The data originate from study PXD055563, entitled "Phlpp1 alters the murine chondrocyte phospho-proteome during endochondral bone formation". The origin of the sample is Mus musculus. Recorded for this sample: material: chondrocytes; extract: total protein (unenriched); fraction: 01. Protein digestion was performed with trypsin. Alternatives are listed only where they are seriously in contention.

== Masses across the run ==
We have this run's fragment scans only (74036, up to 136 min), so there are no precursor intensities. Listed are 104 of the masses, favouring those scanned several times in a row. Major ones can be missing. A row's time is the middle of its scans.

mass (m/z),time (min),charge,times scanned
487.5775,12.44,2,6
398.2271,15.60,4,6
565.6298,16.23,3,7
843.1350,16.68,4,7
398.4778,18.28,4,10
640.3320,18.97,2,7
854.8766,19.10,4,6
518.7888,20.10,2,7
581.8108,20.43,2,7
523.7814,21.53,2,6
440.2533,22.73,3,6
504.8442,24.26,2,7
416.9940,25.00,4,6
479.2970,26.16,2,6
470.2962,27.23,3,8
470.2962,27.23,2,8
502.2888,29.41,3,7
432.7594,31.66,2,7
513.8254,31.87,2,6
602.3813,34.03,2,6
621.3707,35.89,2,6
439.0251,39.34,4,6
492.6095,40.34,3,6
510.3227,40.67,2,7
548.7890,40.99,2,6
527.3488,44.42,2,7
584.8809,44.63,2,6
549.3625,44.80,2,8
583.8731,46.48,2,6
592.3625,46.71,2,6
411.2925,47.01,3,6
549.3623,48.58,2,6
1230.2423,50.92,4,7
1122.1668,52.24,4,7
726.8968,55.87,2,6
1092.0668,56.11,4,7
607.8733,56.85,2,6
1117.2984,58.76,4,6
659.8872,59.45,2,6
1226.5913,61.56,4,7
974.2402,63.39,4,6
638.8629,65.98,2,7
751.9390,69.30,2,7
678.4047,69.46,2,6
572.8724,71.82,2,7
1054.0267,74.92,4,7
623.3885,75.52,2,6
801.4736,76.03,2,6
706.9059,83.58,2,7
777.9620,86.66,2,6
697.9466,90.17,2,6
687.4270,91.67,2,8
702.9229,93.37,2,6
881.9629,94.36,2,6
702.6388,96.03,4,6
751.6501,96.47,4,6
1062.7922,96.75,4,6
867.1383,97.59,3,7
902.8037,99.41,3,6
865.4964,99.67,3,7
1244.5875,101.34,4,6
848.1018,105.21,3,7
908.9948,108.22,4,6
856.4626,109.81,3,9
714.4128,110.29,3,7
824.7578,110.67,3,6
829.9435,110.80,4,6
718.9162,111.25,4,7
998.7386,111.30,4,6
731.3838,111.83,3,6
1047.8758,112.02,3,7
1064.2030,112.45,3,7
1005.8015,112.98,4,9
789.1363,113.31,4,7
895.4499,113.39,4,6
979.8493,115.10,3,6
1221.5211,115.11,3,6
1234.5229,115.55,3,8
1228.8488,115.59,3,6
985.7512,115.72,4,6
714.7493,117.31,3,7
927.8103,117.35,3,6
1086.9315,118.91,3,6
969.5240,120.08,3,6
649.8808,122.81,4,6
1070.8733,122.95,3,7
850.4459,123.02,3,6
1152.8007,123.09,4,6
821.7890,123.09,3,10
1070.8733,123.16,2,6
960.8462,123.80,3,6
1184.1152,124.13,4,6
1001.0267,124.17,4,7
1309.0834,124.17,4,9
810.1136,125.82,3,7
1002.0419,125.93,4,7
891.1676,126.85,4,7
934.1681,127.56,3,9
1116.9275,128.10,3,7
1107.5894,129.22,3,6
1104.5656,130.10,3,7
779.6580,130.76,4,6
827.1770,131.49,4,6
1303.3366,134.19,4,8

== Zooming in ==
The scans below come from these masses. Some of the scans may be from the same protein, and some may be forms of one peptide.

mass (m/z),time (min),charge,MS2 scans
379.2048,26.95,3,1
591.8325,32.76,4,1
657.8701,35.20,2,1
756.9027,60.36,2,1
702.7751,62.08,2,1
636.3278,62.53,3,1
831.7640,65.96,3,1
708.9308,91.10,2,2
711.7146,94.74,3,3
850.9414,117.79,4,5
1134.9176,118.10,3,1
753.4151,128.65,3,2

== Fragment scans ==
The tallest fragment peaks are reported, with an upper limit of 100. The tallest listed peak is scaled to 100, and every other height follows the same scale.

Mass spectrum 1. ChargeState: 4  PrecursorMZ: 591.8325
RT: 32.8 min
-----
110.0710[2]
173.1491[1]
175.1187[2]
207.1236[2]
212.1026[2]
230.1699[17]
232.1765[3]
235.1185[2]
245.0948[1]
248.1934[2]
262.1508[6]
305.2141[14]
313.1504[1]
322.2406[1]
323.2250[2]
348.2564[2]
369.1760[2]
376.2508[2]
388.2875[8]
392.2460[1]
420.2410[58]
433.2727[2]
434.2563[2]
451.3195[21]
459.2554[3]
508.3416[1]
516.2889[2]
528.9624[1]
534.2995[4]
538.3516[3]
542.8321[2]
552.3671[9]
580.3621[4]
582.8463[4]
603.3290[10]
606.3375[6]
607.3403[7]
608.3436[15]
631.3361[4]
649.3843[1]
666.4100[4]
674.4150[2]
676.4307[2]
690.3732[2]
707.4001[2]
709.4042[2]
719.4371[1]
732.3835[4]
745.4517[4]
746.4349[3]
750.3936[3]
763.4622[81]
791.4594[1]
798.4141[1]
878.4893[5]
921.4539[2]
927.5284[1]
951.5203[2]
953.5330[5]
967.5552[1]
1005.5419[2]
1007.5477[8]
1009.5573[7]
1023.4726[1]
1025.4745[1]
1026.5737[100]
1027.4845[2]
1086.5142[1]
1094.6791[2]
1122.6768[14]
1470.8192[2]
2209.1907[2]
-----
Best match: [TMTpro]-AGQEK[TMTpro]PHGGNAEEK[TMTpro] 0.90
Source protein: Msx2-interacting protein (Spen, Q62504)
Peaks accounted for: y1 451.3195 | tag ion 305.2141 | b5 1122.6768 | y2 580.3621 | a1 348.2564 | a5 1094.6791 | immonium H 110.0710 | b9 1470.8192 | b1 376.2508 | y3 709.4042 | b4 690.3732 | b2 433.2727 | b10^3+ 528.9624

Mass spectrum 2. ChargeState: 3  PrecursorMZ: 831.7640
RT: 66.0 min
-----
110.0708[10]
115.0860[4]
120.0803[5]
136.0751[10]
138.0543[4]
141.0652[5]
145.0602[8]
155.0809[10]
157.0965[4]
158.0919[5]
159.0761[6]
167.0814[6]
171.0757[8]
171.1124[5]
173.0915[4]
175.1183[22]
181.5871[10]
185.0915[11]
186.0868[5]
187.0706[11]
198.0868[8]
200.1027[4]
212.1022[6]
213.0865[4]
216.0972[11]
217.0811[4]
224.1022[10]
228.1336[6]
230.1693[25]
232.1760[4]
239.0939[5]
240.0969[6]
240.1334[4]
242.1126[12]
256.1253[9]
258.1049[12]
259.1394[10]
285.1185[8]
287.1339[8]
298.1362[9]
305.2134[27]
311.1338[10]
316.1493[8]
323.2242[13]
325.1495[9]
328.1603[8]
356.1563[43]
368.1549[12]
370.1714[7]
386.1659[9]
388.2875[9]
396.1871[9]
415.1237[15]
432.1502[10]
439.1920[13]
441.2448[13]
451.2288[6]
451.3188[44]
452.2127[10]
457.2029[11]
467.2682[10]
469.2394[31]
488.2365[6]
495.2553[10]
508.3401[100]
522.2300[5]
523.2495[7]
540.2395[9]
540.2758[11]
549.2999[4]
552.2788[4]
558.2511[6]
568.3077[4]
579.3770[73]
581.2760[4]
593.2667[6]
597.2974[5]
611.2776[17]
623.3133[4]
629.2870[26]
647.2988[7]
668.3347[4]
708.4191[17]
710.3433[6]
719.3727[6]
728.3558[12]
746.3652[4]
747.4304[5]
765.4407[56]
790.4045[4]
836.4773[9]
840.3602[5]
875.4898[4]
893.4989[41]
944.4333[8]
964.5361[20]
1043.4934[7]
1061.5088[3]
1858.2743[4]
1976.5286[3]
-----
Best match: SGASTATAVTDVPSGNLAGAGEAGK[TMTpro] 0.99
Source protein: Coronin-1B (Coro1b, Q9WUM3)
Peaks accounted for: y2 508.3401 | y3 579.3770 | y5 765.4407 | y1 451.3188 | PSGN internal 356.1563 | y7 893.4989 | PSGNL internal 469.2394 | tag ion 305.2134 | b8-H2O 629.2870 | y8 964.5361 | y4 708.4191 | b9-H2O 728.3558 | PSG internal 242.1126 | PSGNLA internal 540.2758 | PS internal 185.0915 | b3 216.0972 | b6-H2O 457.2029 | GE internal 187.0706 | PSG-H2O internal 224.1022 | TA-H2O internal 155.0809 | y6 836.4773 | b5-H2O 386.1659 | VTD-H2O internal 298.1362 | VTD internal 316.1493 | b4-H2O 285.1185 | b2 145.0602 | b3-H2O 198.0868 | b11-H2O 944.4333 | b12-H2O 1043.4934 | b8 647.2988 | AS internal 159.0761 | b7-H2O 558.2511 | NL internal 228.1336 | PS-H2O internal 167.0814 | y5-H2O 747.4304 | AS-H2O internal 141.0652 | AV internal 171.1124 | GAG internal 186.0868 | AGA internal 200.1027 | PS-CO internal 157.0965 | TD internal 217.0811 | b9 746.3652 | TA internal 173.0915 | y7-H2O 875.4898 | b12 1061.5088

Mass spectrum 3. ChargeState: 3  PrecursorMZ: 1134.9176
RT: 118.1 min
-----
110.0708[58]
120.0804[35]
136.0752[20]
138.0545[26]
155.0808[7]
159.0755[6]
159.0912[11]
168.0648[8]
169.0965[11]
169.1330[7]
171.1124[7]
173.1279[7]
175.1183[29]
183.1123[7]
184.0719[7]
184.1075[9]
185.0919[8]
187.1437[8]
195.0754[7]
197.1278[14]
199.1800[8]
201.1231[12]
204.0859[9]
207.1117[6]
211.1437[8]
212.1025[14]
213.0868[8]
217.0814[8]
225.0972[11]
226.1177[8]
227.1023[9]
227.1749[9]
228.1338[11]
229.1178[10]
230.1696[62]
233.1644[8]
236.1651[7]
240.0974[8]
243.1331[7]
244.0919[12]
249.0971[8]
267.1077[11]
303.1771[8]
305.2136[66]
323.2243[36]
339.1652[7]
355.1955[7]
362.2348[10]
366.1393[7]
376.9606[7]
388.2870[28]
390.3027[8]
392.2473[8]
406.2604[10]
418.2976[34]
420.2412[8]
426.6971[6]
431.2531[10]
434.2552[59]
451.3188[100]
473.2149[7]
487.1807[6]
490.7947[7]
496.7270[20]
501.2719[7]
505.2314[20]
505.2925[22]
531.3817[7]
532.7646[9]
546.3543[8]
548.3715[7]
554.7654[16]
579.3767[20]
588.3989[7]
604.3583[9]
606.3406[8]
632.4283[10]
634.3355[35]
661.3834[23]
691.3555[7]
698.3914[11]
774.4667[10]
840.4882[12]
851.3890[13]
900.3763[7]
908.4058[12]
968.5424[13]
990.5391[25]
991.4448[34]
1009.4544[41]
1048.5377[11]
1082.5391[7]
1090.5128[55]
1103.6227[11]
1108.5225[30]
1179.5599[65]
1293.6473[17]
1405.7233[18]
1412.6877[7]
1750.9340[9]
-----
Best match: [TMTpro]-EAEGC[Carbamidomethyl]GTVALLLEHSFELGDGANFQK[TMTpro] as its M+2 isotope 0.99
Source protein: ER membrane protein complex subunit 10 (Emc10, Q3TAS6)
Peaks accounted for: y1 451.3188 | tag ion 305.2136 | b9 1179.5599 | b1 434.2552 | immonium H 110.0708 | b8-H2O 1090.5128 | b7 1009.4544 | immonium F 120.0804 | b3 634.3355 | b7-H2O 991.4448 | b8 1108.5225 | b2 505.2925 | y2 579.3767 | b11 1405.7233 | y6 968.5424 | b5 851.3890 | DGA internal 244.0919 | y4 840.4882 | b6 908.4058 | a1 406.2604 | a3 606.3406 | b4 691.3555

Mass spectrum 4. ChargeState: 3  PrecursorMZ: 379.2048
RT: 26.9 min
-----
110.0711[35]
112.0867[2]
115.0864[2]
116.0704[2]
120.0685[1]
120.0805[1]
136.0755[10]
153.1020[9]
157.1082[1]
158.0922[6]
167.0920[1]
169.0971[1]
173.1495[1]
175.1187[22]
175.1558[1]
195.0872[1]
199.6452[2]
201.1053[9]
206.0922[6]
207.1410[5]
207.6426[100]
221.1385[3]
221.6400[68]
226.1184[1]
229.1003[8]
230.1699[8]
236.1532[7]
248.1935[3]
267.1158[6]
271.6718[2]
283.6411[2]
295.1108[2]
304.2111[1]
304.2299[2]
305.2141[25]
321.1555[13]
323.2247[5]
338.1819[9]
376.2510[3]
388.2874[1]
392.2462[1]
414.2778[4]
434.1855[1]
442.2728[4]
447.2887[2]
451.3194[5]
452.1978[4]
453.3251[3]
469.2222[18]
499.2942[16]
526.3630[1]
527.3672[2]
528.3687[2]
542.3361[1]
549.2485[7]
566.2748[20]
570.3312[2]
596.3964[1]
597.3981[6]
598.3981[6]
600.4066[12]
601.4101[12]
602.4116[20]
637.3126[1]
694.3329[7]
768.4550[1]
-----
Best match: [TMTpro]-HGAPMYR 0.99
Source protein: Adenosine 3'-phospho 5'-phosphosulfate transporter 1 (Slc35b2, Q91ZN5)
Peaks accounted for: b1^2+ 221.6400 | immonium H 110.0711 | tag ion 305.2141 | y1 175.1187 | y4 566.2748 | y3 469.2222 | b2 499.2942 | y2-NH3 321.1555 | immonium Y 136.0755 | PM-CO internal 201.1053 | y2 338.1819 | PM internal 229.1003 | y6 694.3329 | y4-NH3 549.2485 | MY-CO internal 267.1158 | y1-NH3 158.0922 | y3-NH3 452.1978 | b1 442.2728 | a1 414.2778 | b3 570.3312 | MY internal 295.1108 | immonium R-NH3 112.0867 | y4^2+ 283.6411 | y5 637.3126 | GAP internal 226.1184 | a3 542.3361 | y1-H2O 157.1082 | AP internal 169.0971

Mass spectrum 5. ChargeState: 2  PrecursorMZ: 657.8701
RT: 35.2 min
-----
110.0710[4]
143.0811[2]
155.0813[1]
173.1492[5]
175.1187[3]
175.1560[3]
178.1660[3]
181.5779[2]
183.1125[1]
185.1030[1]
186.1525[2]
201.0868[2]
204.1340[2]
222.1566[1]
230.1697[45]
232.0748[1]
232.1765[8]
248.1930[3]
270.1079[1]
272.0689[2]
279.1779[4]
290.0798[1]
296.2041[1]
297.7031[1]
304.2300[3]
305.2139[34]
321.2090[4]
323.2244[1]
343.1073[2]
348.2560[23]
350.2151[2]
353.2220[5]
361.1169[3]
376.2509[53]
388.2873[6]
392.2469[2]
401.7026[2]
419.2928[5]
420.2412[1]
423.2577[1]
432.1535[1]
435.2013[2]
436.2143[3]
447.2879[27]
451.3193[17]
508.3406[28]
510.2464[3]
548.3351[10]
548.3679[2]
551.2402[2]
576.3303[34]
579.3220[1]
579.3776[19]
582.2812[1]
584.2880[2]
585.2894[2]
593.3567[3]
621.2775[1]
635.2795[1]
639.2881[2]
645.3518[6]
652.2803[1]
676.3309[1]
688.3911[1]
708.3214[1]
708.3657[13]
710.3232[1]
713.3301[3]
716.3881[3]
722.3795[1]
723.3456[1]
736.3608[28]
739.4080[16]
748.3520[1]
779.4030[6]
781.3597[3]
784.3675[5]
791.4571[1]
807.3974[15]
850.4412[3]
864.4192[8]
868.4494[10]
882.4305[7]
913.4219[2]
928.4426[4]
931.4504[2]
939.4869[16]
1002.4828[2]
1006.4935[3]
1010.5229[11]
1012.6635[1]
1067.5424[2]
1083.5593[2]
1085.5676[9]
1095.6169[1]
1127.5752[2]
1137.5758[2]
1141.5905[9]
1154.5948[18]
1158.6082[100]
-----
Best match: [TMTpro]-AAEC[Carbamidomethyl]AGK[TMTpro] 0.99
Source protein: SEC24 homolog C, COPII coat complex component (Sec24c, G3X972)
Peaks accounted for: b1 376.2509 | b3 576.3303 | tag ion 305.2139 | b4 736.3608 | y2 508.3406 | b2 447.2879 | a1 348.2560 | y3 579.3776 | y1 451.3193 | y4 739.4080 | y6 939.4869 | b5 807.3974 | a4 708.3657 | y5 868.4494 | a3 548.3351 | b6 864.4192 | a5 779.4030 | a2 419.2928 | AEC[Carbamidomethyl] internal 361.1169 | y5-H2O 850.4412 | AE internal 201.0868 | AEC[Carbamidomethyl]-H2O internal 343.1073 | EC[Carbamidomethyl]-H2O internal 272.0689 | AEC[Carbamidomethyl]A internal 432.1535 | y4-NH3 722.3795 | EC[Carbamidomethyl] internal 290.0798 | C[Carbamidomethyl]A internal 232.0748

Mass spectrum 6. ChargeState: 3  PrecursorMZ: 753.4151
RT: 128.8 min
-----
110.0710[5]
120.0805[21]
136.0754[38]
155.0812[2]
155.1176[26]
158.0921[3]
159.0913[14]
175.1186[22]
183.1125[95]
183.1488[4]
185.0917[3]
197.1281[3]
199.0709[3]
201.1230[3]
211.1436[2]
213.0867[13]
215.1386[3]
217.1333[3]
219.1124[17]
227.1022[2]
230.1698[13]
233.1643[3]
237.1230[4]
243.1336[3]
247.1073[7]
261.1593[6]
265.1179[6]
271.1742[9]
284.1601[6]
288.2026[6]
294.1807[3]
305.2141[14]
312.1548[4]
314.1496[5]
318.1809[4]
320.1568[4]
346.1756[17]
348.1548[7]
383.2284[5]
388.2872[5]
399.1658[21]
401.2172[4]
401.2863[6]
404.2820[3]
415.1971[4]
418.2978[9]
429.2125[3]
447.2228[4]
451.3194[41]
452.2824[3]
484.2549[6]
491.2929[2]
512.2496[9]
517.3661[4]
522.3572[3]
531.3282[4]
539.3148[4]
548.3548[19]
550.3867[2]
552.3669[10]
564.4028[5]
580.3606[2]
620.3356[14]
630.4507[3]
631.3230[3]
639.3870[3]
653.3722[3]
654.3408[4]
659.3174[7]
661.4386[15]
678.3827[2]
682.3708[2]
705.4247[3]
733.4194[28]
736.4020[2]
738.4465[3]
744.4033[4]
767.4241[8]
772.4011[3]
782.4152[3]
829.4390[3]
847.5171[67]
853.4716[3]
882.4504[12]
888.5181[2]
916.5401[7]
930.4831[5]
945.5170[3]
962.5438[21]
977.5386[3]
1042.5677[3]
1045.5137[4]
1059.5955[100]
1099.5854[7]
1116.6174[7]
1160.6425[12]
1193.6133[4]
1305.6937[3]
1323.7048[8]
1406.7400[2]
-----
Best match: [TMTpro]-WELPFSEVIDWTK[TMTpro] 0.99
Source protein: Exostosin-like 1 (Extl1, Q9JKV7)
Peaks accounted for: y1 451.3194 | b3 733.4194 | immonium F 120.0805 | immonium W 159.0913 | b2 620.3356 | tag ion 305.2141 | y2 552.3669 | b7 1193.6133 | y4 853.4716 | a3 705.4247 | y3 738.4465 | b5 977.5386 | b1 491.2929
Likely also present: [TMTpro]-FSLDDYLGFLELDLHR (3+), giving y1 175.1186 | b2 539.3148 | y5 653.3722 | b4 767.4241 | y6 782.4152 | b5 882.4504 | y8 1042.5677 | b6 1045.5137 | y9 1099.5854

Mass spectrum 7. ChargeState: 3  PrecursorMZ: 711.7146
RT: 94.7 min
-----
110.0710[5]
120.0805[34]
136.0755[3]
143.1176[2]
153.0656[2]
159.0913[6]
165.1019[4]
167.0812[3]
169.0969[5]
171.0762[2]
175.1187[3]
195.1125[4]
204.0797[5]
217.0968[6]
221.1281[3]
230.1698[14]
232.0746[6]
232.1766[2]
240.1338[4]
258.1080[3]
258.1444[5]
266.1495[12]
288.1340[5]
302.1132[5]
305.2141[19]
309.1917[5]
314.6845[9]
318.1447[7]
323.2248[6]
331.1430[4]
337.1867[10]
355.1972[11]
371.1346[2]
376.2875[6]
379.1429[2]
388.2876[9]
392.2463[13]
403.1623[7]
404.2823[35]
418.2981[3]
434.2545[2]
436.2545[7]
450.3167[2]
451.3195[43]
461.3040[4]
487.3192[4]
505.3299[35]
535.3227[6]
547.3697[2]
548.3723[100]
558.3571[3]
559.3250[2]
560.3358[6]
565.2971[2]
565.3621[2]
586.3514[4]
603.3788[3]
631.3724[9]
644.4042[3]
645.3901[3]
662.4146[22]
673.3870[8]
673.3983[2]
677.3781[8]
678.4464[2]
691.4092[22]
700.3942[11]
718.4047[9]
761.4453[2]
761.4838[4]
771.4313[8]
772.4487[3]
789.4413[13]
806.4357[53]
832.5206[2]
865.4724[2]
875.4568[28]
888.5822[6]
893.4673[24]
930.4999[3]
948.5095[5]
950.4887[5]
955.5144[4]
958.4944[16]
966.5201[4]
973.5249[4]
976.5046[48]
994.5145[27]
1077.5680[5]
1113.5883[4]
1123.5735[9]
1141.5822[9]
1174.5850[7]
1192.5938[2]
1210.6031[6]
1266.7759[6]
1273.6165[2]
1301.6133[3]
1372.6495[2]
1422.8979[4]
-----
Best match: [TMTpro]-VTWDSTFC[Carbamidomethyl]AVNPK[TMTpro] 0.99
Source protein: Coronin-1B (Coro1b, Q9WUM3)
Peaks accounted for: y2 548.3723 | b4 806.4357 | b6-H2O 976.5046 | y1 451.3195 | b1 404.2823 | b2 505.3299 | immonium F 120.0805 | b5-H2O 875.4568 | b6 994.5145 | b5 893.4673 | y3 662.4146 | b3 691.4092 | tag ion 305.2141 | b7-H2O 1123.5735 | b7 1141.5822 | TWD internal 403.1623 | immonium W 159.0913 | C[Carbamidomethyl]A internal 232.0746 | a1 376.2875 | WD internal 302.1132 | TW internal 288.1340 | C[Carbamidomethyl]A-CO internal 204.0797 | b2-H2O 487.3192 | a6 966.5201 | a7 1113.5883 | C[Carbamidomethyl]AV internal 331.1430 | y4 761.4838 | y3-NH3 645.3901 | b8 1301.6133 | y3-H2O 644.4042 | FC[Carbamidomethyl]A internal 379.1429 | a5 865.4724 | y5 832.5206 | a8 1273.6165 | b9 1372.6495 | b3-H2O 673.3983

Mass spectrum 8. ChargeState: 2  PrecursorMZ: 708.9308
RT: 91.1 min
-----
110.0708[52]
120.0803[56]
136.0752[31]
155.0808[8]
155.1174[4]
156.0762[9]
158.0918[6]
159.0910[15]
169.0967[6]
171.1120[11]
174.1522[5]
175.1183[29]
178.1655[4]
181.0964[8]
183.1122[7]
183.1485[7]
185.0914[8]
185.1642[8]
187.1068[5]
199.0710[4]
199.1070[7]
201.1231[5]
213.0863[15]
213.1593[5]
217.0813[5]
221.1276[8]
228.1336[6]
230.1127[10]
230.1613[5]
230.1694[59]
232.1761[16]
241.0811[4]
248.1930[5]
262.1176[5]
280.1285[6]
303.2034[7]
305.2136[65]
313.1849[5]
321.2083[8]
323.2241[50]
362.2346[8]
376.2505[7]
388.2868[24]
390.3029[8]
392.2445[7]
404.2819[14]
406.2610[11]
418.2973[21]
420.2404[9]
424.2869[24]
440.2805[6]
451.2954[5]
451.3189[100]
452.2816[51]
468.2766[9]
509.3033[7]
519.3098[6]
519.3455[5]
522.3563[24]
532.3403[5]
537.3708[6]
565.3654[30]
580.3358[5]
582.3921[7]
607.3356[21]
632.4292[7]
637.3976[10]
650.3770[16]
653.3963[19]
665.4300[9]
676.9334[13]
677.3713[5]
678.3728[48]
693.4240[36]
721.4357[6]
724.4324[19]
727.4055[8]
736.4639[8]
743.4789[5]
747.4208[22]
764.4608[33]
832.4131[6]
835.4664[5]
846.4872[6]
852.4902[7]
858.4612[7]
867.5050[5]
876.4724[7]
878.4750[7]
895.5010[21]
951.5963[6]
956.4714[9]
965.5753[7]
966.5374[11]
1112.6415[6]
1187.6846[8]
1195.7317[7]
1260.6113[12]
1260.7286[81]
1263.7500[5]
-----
Best match: [TMTpro]-FLQAMAK[TMTpro] 0.99
Source protein: Integrator complex subunit 8 (Ints8, Q80V86)
Peaks accounted for: y1 451.3189 | tag ion 305.2136 | immonium F 120.0803 | b1 452.2816 | b3 693.4240 | b4 764.4608 | b2 565.3654 | y2 522.3563 | a1 424.2869 | b5 895.5010 | y4 724.4324 | y3 653.3963 | b6 966.5374 | a3 665.4300 | a4 736.4639 | y6 965.5753 | b5-NH3 878.4750 | y5 852.4902 | a2 537.3708 | a5 867.5050 | y5-NH3 835.4664 | LQA internal 313.1849

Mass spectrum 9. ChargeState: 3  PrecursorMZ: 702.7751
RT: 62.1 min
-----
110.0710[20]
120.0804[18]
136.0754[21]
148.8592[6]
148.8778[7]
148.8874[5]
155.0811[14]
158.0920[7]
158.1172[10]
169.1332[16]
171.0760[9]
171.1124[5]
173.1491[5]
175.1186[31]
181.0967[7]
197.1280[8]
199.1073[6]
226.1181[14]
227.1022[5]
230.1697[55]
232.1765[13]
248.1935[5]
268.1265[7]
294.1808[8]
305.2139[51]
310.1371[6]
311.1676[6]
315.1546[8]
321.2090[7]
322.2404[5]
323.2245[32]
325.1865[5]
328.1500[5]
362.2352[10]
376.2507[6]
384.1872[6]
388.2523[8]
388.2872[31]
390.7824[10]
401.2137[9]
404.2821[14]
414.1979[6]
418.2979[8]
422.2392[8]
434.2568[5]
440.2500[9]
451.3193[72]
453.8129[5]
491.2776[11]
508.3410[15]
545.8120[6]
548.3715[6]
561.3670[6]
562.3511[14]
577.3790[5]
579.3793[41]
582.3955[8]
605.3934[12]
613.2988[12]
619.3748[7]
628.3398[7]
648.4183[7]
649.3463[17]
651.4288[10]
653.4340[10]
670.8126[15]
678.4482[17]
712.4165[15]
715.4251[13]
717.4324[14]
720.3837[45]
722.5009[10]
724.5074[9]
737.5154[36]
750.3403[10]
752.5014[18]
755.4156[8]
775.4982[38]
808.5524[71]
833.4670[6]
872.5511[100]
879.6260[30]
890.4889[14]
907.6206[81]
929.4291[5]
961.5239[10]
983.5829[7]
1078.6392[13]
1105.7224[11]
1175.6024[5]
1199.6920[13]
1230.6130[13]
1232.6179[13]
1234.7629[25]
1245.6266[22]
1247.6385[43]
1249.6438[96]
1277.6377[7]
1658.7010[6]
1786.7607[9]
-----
Best match: [TMTpro]-K[TMTpro]AVPTEPPVQK[TMTpro] 0.99
Source protein: Adenosine 3'-phospho 5'-phosphosulfate transporter 1 (Slc35b2, Q91ZN5)
Peaks accounted for: y5 872.5511 | b3 907.6206 | y1 451.3193 | b2 808.5524 | tag ion 305.2139 | y2 579.3793 | y4 775.4982 | b1 737.5154 | a3 879.6260 | b6 1234.7629 | y3 678.4482 | y2-NH3 562.3511 | y8 1199.6920 | b5 1105.7224 | PPV internal 294.1808 | PPVQ internal 422.2392 | y4^2+ 388.2523 | y6-H2O 983.5829 | y2-H2O 561.3670 | PTE-H2O internal 310.1371 | PTE internal 328.1500 | PVQ internal 325.1865

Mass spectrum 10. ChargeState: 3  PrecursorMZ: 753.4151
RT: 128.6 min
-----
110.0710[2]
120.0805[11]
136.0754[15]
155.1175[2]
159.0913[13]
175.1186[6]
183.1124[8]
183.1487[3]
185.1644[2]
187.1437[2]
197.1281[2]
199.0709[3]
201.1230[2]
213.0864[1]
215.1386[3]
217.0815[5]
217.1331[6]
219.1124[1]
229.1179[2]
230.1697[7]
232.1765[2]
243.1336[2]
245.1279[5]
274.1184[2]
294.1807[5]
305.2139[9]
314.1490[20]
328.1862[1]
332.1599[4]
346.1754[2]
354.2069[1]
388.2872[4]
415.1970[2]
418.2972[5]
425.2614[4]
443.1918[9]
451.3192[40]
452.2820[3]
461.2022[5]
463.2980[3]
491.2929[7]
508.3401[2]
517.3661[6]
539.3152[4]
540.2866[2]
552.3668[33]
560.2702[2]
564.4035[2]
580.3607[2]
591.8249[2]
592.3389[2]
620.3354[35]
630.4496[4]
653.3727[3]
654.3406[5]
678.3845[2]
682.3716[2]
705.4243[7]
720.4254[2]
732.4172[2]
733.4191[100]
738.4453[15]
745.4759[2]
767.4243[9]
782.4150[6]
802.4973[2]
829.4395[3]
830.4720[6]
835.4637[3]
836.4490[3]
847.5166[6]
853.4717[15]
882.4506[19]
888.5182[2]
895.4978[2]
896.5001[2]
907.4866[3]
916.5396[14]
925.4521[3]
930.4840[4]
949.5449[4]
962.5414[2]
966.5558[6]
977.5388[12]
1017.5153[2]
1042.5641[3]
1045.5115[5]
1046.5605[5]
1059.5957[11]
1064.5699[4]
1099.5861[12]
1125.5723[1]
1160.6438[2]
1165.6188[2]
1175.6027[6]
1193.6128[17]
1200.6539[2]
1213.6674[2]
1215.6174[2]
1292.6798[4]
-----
Same precursor as scan 6 and at about the same time. Shared peaks include scan 6's b2, b3, b5, b7, y1, y2, y3 and y4.
Best match: [TMTpro]-WELPFSEVIDWTK[TMTpro] 0.99
Source protein: Exostosin-like 1 (Extl1, Q9JKV7)
Peaks accounted for: b3 733.4191 | y1 451.3192 | b2 620.3354 | y2 552.3668 | PFS-H2O internal 314.1490 | b7 1193.6128 | y3 738.4453 | y4 853.4717 | immonium W 159.0913 | b5 977.5388 | immonium F 120.0805 | tag ion 305.2139 | a3 705.4243 | b1 491.2929 | y5 966.5558 | b7-H2O 1175.6027 | PF-CO internal 217.1331 | b4 830.4720 | b6-H2O 1046.5605 | PFSE internal 461.2022 | PF internal 245.1279 | SE internal 217.0815 | PFS internal 332.1599 | b8 1292.6798 | b6 1064.5699 | a5 949.5449 | y4-H2O 835.4637 | y4-NH3 836.4490 | EL-CO internal 215.1386 | a1 463.2980 | SE-H2O internal 199.0709 | a7 1165.6188 | a2 592.3389 | EV internal 229.1179 | EV-CO internal 201.1230 | PFSEV internal 560.2702 | IDW internal 415.1970 | EL internal 243.1336 | VID internal 328.1862
Likely also present: [TMTpro]-FSLDDYLGFLELDLHR (3+), giving y1 175.1186 | y3 425.2614 | b2 539.3152 | y4 540.2866 | y5 653.3727 | b4 767.4243 | y6 782.4150 | b5 882.4506 | y7 895.4978 | y8 1042.5641 | b6 1045.5115 | y9 1099.5861 | b8 1215.6174

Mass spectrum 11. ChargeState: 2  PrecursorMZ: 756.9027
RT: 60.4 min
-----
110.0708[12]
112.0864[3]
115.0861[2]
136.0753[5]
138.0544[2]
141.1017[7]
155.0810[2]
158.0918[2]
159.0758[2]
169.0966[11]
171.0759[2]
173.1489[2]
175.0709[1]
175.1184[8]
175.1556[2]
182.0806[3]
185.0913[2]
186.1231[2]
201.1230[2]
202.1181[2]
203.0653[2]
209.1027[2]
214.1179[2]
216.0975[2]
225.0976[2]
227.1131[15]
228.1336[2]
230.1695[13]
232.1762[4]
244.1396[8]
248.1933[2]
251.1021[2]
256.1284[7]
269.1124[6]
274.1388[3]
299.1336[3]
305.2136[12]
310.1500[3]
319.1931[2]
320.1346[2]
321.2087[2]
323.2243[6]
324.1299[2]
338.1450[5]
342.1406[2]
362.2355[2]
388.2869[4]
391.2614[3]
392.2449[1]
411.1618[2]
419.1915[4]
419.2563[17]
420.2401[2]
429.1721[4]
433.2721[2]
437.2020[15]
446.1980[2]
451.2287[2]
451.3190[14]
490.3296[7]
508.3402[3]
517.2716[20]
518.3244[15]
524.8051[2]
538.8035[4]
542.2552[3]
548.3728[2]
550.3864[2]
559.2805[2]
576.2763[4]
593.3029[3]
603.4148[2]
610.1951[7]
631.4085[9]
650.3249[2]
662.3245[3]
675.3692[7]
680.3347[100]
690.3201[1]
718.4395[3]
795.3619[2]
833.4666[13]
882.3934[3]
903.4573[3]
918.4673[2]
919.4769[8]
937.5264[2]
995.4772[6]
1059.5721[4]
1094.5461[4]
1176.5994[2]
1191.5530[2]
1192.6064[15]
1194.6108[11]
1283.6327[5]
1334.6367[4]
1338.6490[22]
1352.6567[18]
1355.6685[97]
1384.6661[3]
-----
Best match: [TMTpro]-NVLSDSRPASY 0.99
Source protein: Coronin-1B (Coro1b, Q9WUM3)
Peaks accounted for: y6 680.3347 | b1 419.2563 | y4 437.2020 | b2 518.3244 | b5 833.4666 | tag ion 305.2136 | b3 631.4085 | a2 490.3296 | PAS internal 256.1284 | y2 269.1124 | y9 995.4772 | immonium Y 136.0753 | b7^2+ 538.8035 | b7-NH3 1059.5721 | y5-NH3 576.2763 | y4-H2O 419.1915 | y10 1094.5461 | y1 182.0806 | y6-H2O 662.3245 | b4 718.4395 | y8 882.3934 | y5 593.3029 | a1 391.2614 | immonium R-NH3 112.0864 | y7 795.3619 | a3 603.4148 | y2-H2O 251.1021 | SDSR internal 446.1980

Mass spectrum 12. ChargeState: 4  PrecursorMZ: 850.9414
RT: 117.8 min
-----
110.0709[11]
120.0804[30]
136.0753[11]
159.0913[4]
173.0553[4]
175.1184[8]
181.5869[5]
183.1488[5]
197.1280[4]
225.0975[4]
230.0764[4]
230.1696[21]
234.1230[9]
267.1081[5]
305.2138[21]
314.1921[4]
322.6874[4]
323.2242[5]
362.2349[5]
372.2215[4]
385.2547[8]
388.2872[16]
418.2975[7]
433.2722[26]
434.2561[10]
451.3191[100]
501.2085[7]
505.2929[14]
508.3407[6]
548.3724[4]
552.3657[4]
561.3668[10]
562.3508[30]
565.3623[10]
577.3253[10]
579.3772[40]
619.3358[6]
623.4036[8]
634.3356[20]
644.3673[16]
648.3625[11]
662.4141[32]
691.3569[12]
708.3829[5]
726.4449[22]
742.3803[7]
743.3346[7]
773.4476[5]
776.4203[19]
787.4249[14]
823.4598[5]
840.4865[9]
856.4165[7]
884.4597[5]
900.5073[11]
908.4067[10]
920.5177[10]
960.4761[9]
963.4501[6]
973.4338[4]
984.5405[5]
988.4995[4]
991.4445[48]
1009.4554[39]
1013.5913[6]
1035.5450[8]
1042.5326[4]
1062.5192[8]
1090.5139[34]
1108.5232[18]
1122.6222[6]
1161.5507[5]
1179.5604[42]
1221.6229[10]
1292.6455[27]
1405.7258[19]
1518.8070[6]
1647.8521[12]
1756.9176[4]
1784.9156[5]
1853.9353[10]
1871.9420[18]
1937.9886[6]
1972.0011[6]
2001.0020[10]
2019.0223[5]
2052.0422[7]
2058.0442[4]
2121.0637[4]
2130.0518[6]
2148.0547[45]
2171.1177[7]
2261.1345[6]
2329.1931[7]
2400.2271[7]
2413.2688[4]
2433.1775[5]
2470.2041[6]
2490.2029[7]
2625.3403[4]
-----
Best match: [TMTpro]-EAEGC[Carbamidomethyl]GTVALLLEHSFELGDGANFQK[TMTpro] 0.99
Source protein: ER membrane protein complex subunit 10 (Emc10, Q3TAS6)
Peaks accounted for: y1 451.3191 | b7-H2O 991.4445 | b17 2148.0547 | b9 1179.5604 | y2 579.3772 | b7 1009.4554 | b8-H2O 1090.5139 | y2-NH3 562.3508 | immonium F 120.0804 | b10 1292.6455 | y3 726.4449 | tag ion 305.2138 | b3 634.3356 | b11 1405.7258 | b15 1871.9420 | b8 1108.5232 | b2 505.2929 | b4 691.3569 | b13 1647.8521 | immonium H 110.0709 | b6 908.4067 | b15-H2O 1853.9353 | y2-H2O 561.3668 | b16-H2O 2001.0020 | b1 434.2561 | y4 840.4865 | EHSF internal 501.2085 | b21 2490.2029 | b12 1518.8070 | b18 2261.1345 | b17-H2O 2130.0518 | b20 2433.1775 | EH internal 267.1081 | b9-H2O 1161.5507 | b16 2019.0223 | y4-NH3 823.4598 | b14 1784.9156 | GD internal 173.0553 | HS internal 225.0975 | GDG internal 230.0764 | a14 1756.9176

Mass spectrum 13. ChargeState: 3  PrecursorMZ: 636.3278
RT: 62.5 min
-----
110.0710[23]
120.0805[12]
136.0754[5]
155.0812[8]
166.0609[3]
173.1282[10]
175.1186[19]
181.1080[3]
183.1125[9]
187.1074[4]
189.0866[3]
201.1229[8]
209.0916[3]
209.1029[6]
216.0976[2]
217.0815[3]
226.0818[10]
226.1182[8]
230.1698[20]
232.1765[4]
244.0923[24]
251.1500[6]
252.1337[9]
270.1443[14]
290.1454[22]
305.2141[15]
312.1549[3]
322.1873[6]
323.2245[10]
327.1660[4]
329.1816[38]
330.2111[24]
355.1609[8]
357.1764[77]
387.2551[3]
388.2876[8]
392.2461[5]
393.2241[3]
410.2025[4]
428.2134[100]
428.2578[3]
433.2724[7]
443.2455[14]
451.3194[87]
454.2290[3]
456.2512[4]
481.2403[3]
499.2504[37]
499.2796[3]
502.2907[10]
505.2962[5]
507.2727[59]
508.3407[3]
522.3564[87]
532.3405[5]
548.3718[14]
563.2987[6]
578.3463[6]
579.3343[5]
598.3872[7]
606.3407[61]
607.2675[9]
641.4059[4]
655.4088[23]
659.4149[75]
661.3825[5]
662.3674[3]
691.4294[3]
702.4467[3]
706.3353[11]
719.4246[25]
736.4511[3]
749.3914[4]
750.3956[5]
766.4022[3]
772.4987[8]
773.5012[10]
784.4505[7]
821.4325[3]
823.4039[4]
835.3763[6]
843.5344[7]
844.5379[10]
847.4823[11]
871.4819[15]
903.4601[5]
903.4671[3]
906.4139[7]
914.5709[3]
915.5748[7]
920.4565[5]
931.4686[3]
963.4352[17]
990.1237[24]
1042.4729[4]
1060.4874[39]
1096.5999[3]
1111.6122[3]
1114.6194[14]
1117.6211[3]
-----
Best match: [TMTpro]-SDVLQPGAEVTTDDR 0.99
Source protein: SEC24 homolog C, COPII coat complex component (Sec24c, G3X972)
Peaks accounted for: GAEV internal 357.1764 | b3 606.3407 | b2 507.2727 | y10 1060.4874 | b4 719.4246 | y2 290.1454 | y1 175.1186 | y9 963.4352 | tag ion 305.2141 | y6 706.3353 | b5 847.4823 | y5 607.2675 | PGA internal 226.1182 | PGAE internal 355.1609 | y8 906.4139 | a3 578.3463 | y7 835.3763 | b1 392.2461 | y10-H2O 1042.4729 | a4 691.4294 | PGAEV internal 454.2290

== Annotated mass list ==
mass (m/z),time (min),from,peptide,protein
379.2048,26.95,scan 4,[TMTpro]-HGAPMYR,Slc35b2
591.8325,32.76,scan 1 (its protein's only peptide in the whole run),[TMTpro]-AGQEK[TMTpro]PHGGNAEEK[TMTpro],Spen (rests on one peptide)
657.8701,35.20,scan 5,[TMTpro]-AAEC[Carbamidomethyl]AGK[TMTpro],Sec24c
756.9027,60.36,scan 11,[TMTpro]-NVLSDSRPASY,Coro1b
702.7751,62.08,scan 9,[TMTpro]-K[TMTpro]AVPTEPPVQK[TMTpro],Slc35b2
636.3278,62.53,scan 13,[TMTpro]-SDVLQPGAEVTTDDR,Sec24c
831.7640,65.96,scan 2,SGASTATAVTDVPSGNLAGAGEAGK[TMTpro],Coro1b
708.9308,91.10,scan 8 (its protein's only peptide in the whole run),[TMTpro]-FLQAMAK[TMTpro],Ints8 (rests on one peptide)
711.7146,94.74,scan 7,[TMTpro]-VTWDSTFC[Carbamidomethyl]AVNPK[TMTpro],Coro1b
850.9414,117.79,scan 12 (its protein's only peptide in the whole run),[TMTpro]-EAEGC[Carbamidomethyl]GTVALLLEHSFELGDGANFQK[TMTpro],Emc10 (rests on one peptide)
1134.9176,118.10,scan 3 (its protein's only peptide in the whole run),[TMTpro]-EAEGC[Carbamidomethyl]GTVALLLEHSFELGDGANFQK[TMTpro] as its M+2 isotope,Emc10 (rests on one peptide)
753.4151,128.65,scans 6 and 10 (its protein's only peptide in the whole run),[TMTpro]-WELPFSEVIDWTK[TMTpro],Extl1 (rests on one peptide)

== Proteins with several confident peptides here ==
- Scans 2, 7 and 11: 3 peptides of Coronin-1B (Coro1b, Q9WUM3). These scans cover residues 34-46, 410-420 and 423-447 of its 484 residues.
- Scans 4 and 9: 2 peptides of Adenosine 3'-phospho 5'-phosphosulfate transporter 1 (Slc35b2, Q91ZN5). These scans cover residues 179-185 and 420-430 of its 431 residues.
- Scans 5 and 13: 2 peptides of SEC24 homolog C, COPII coat complex component (Sec24c, G3X972). These scans cover residues 634-640 and 916-930 of its 1096 residues.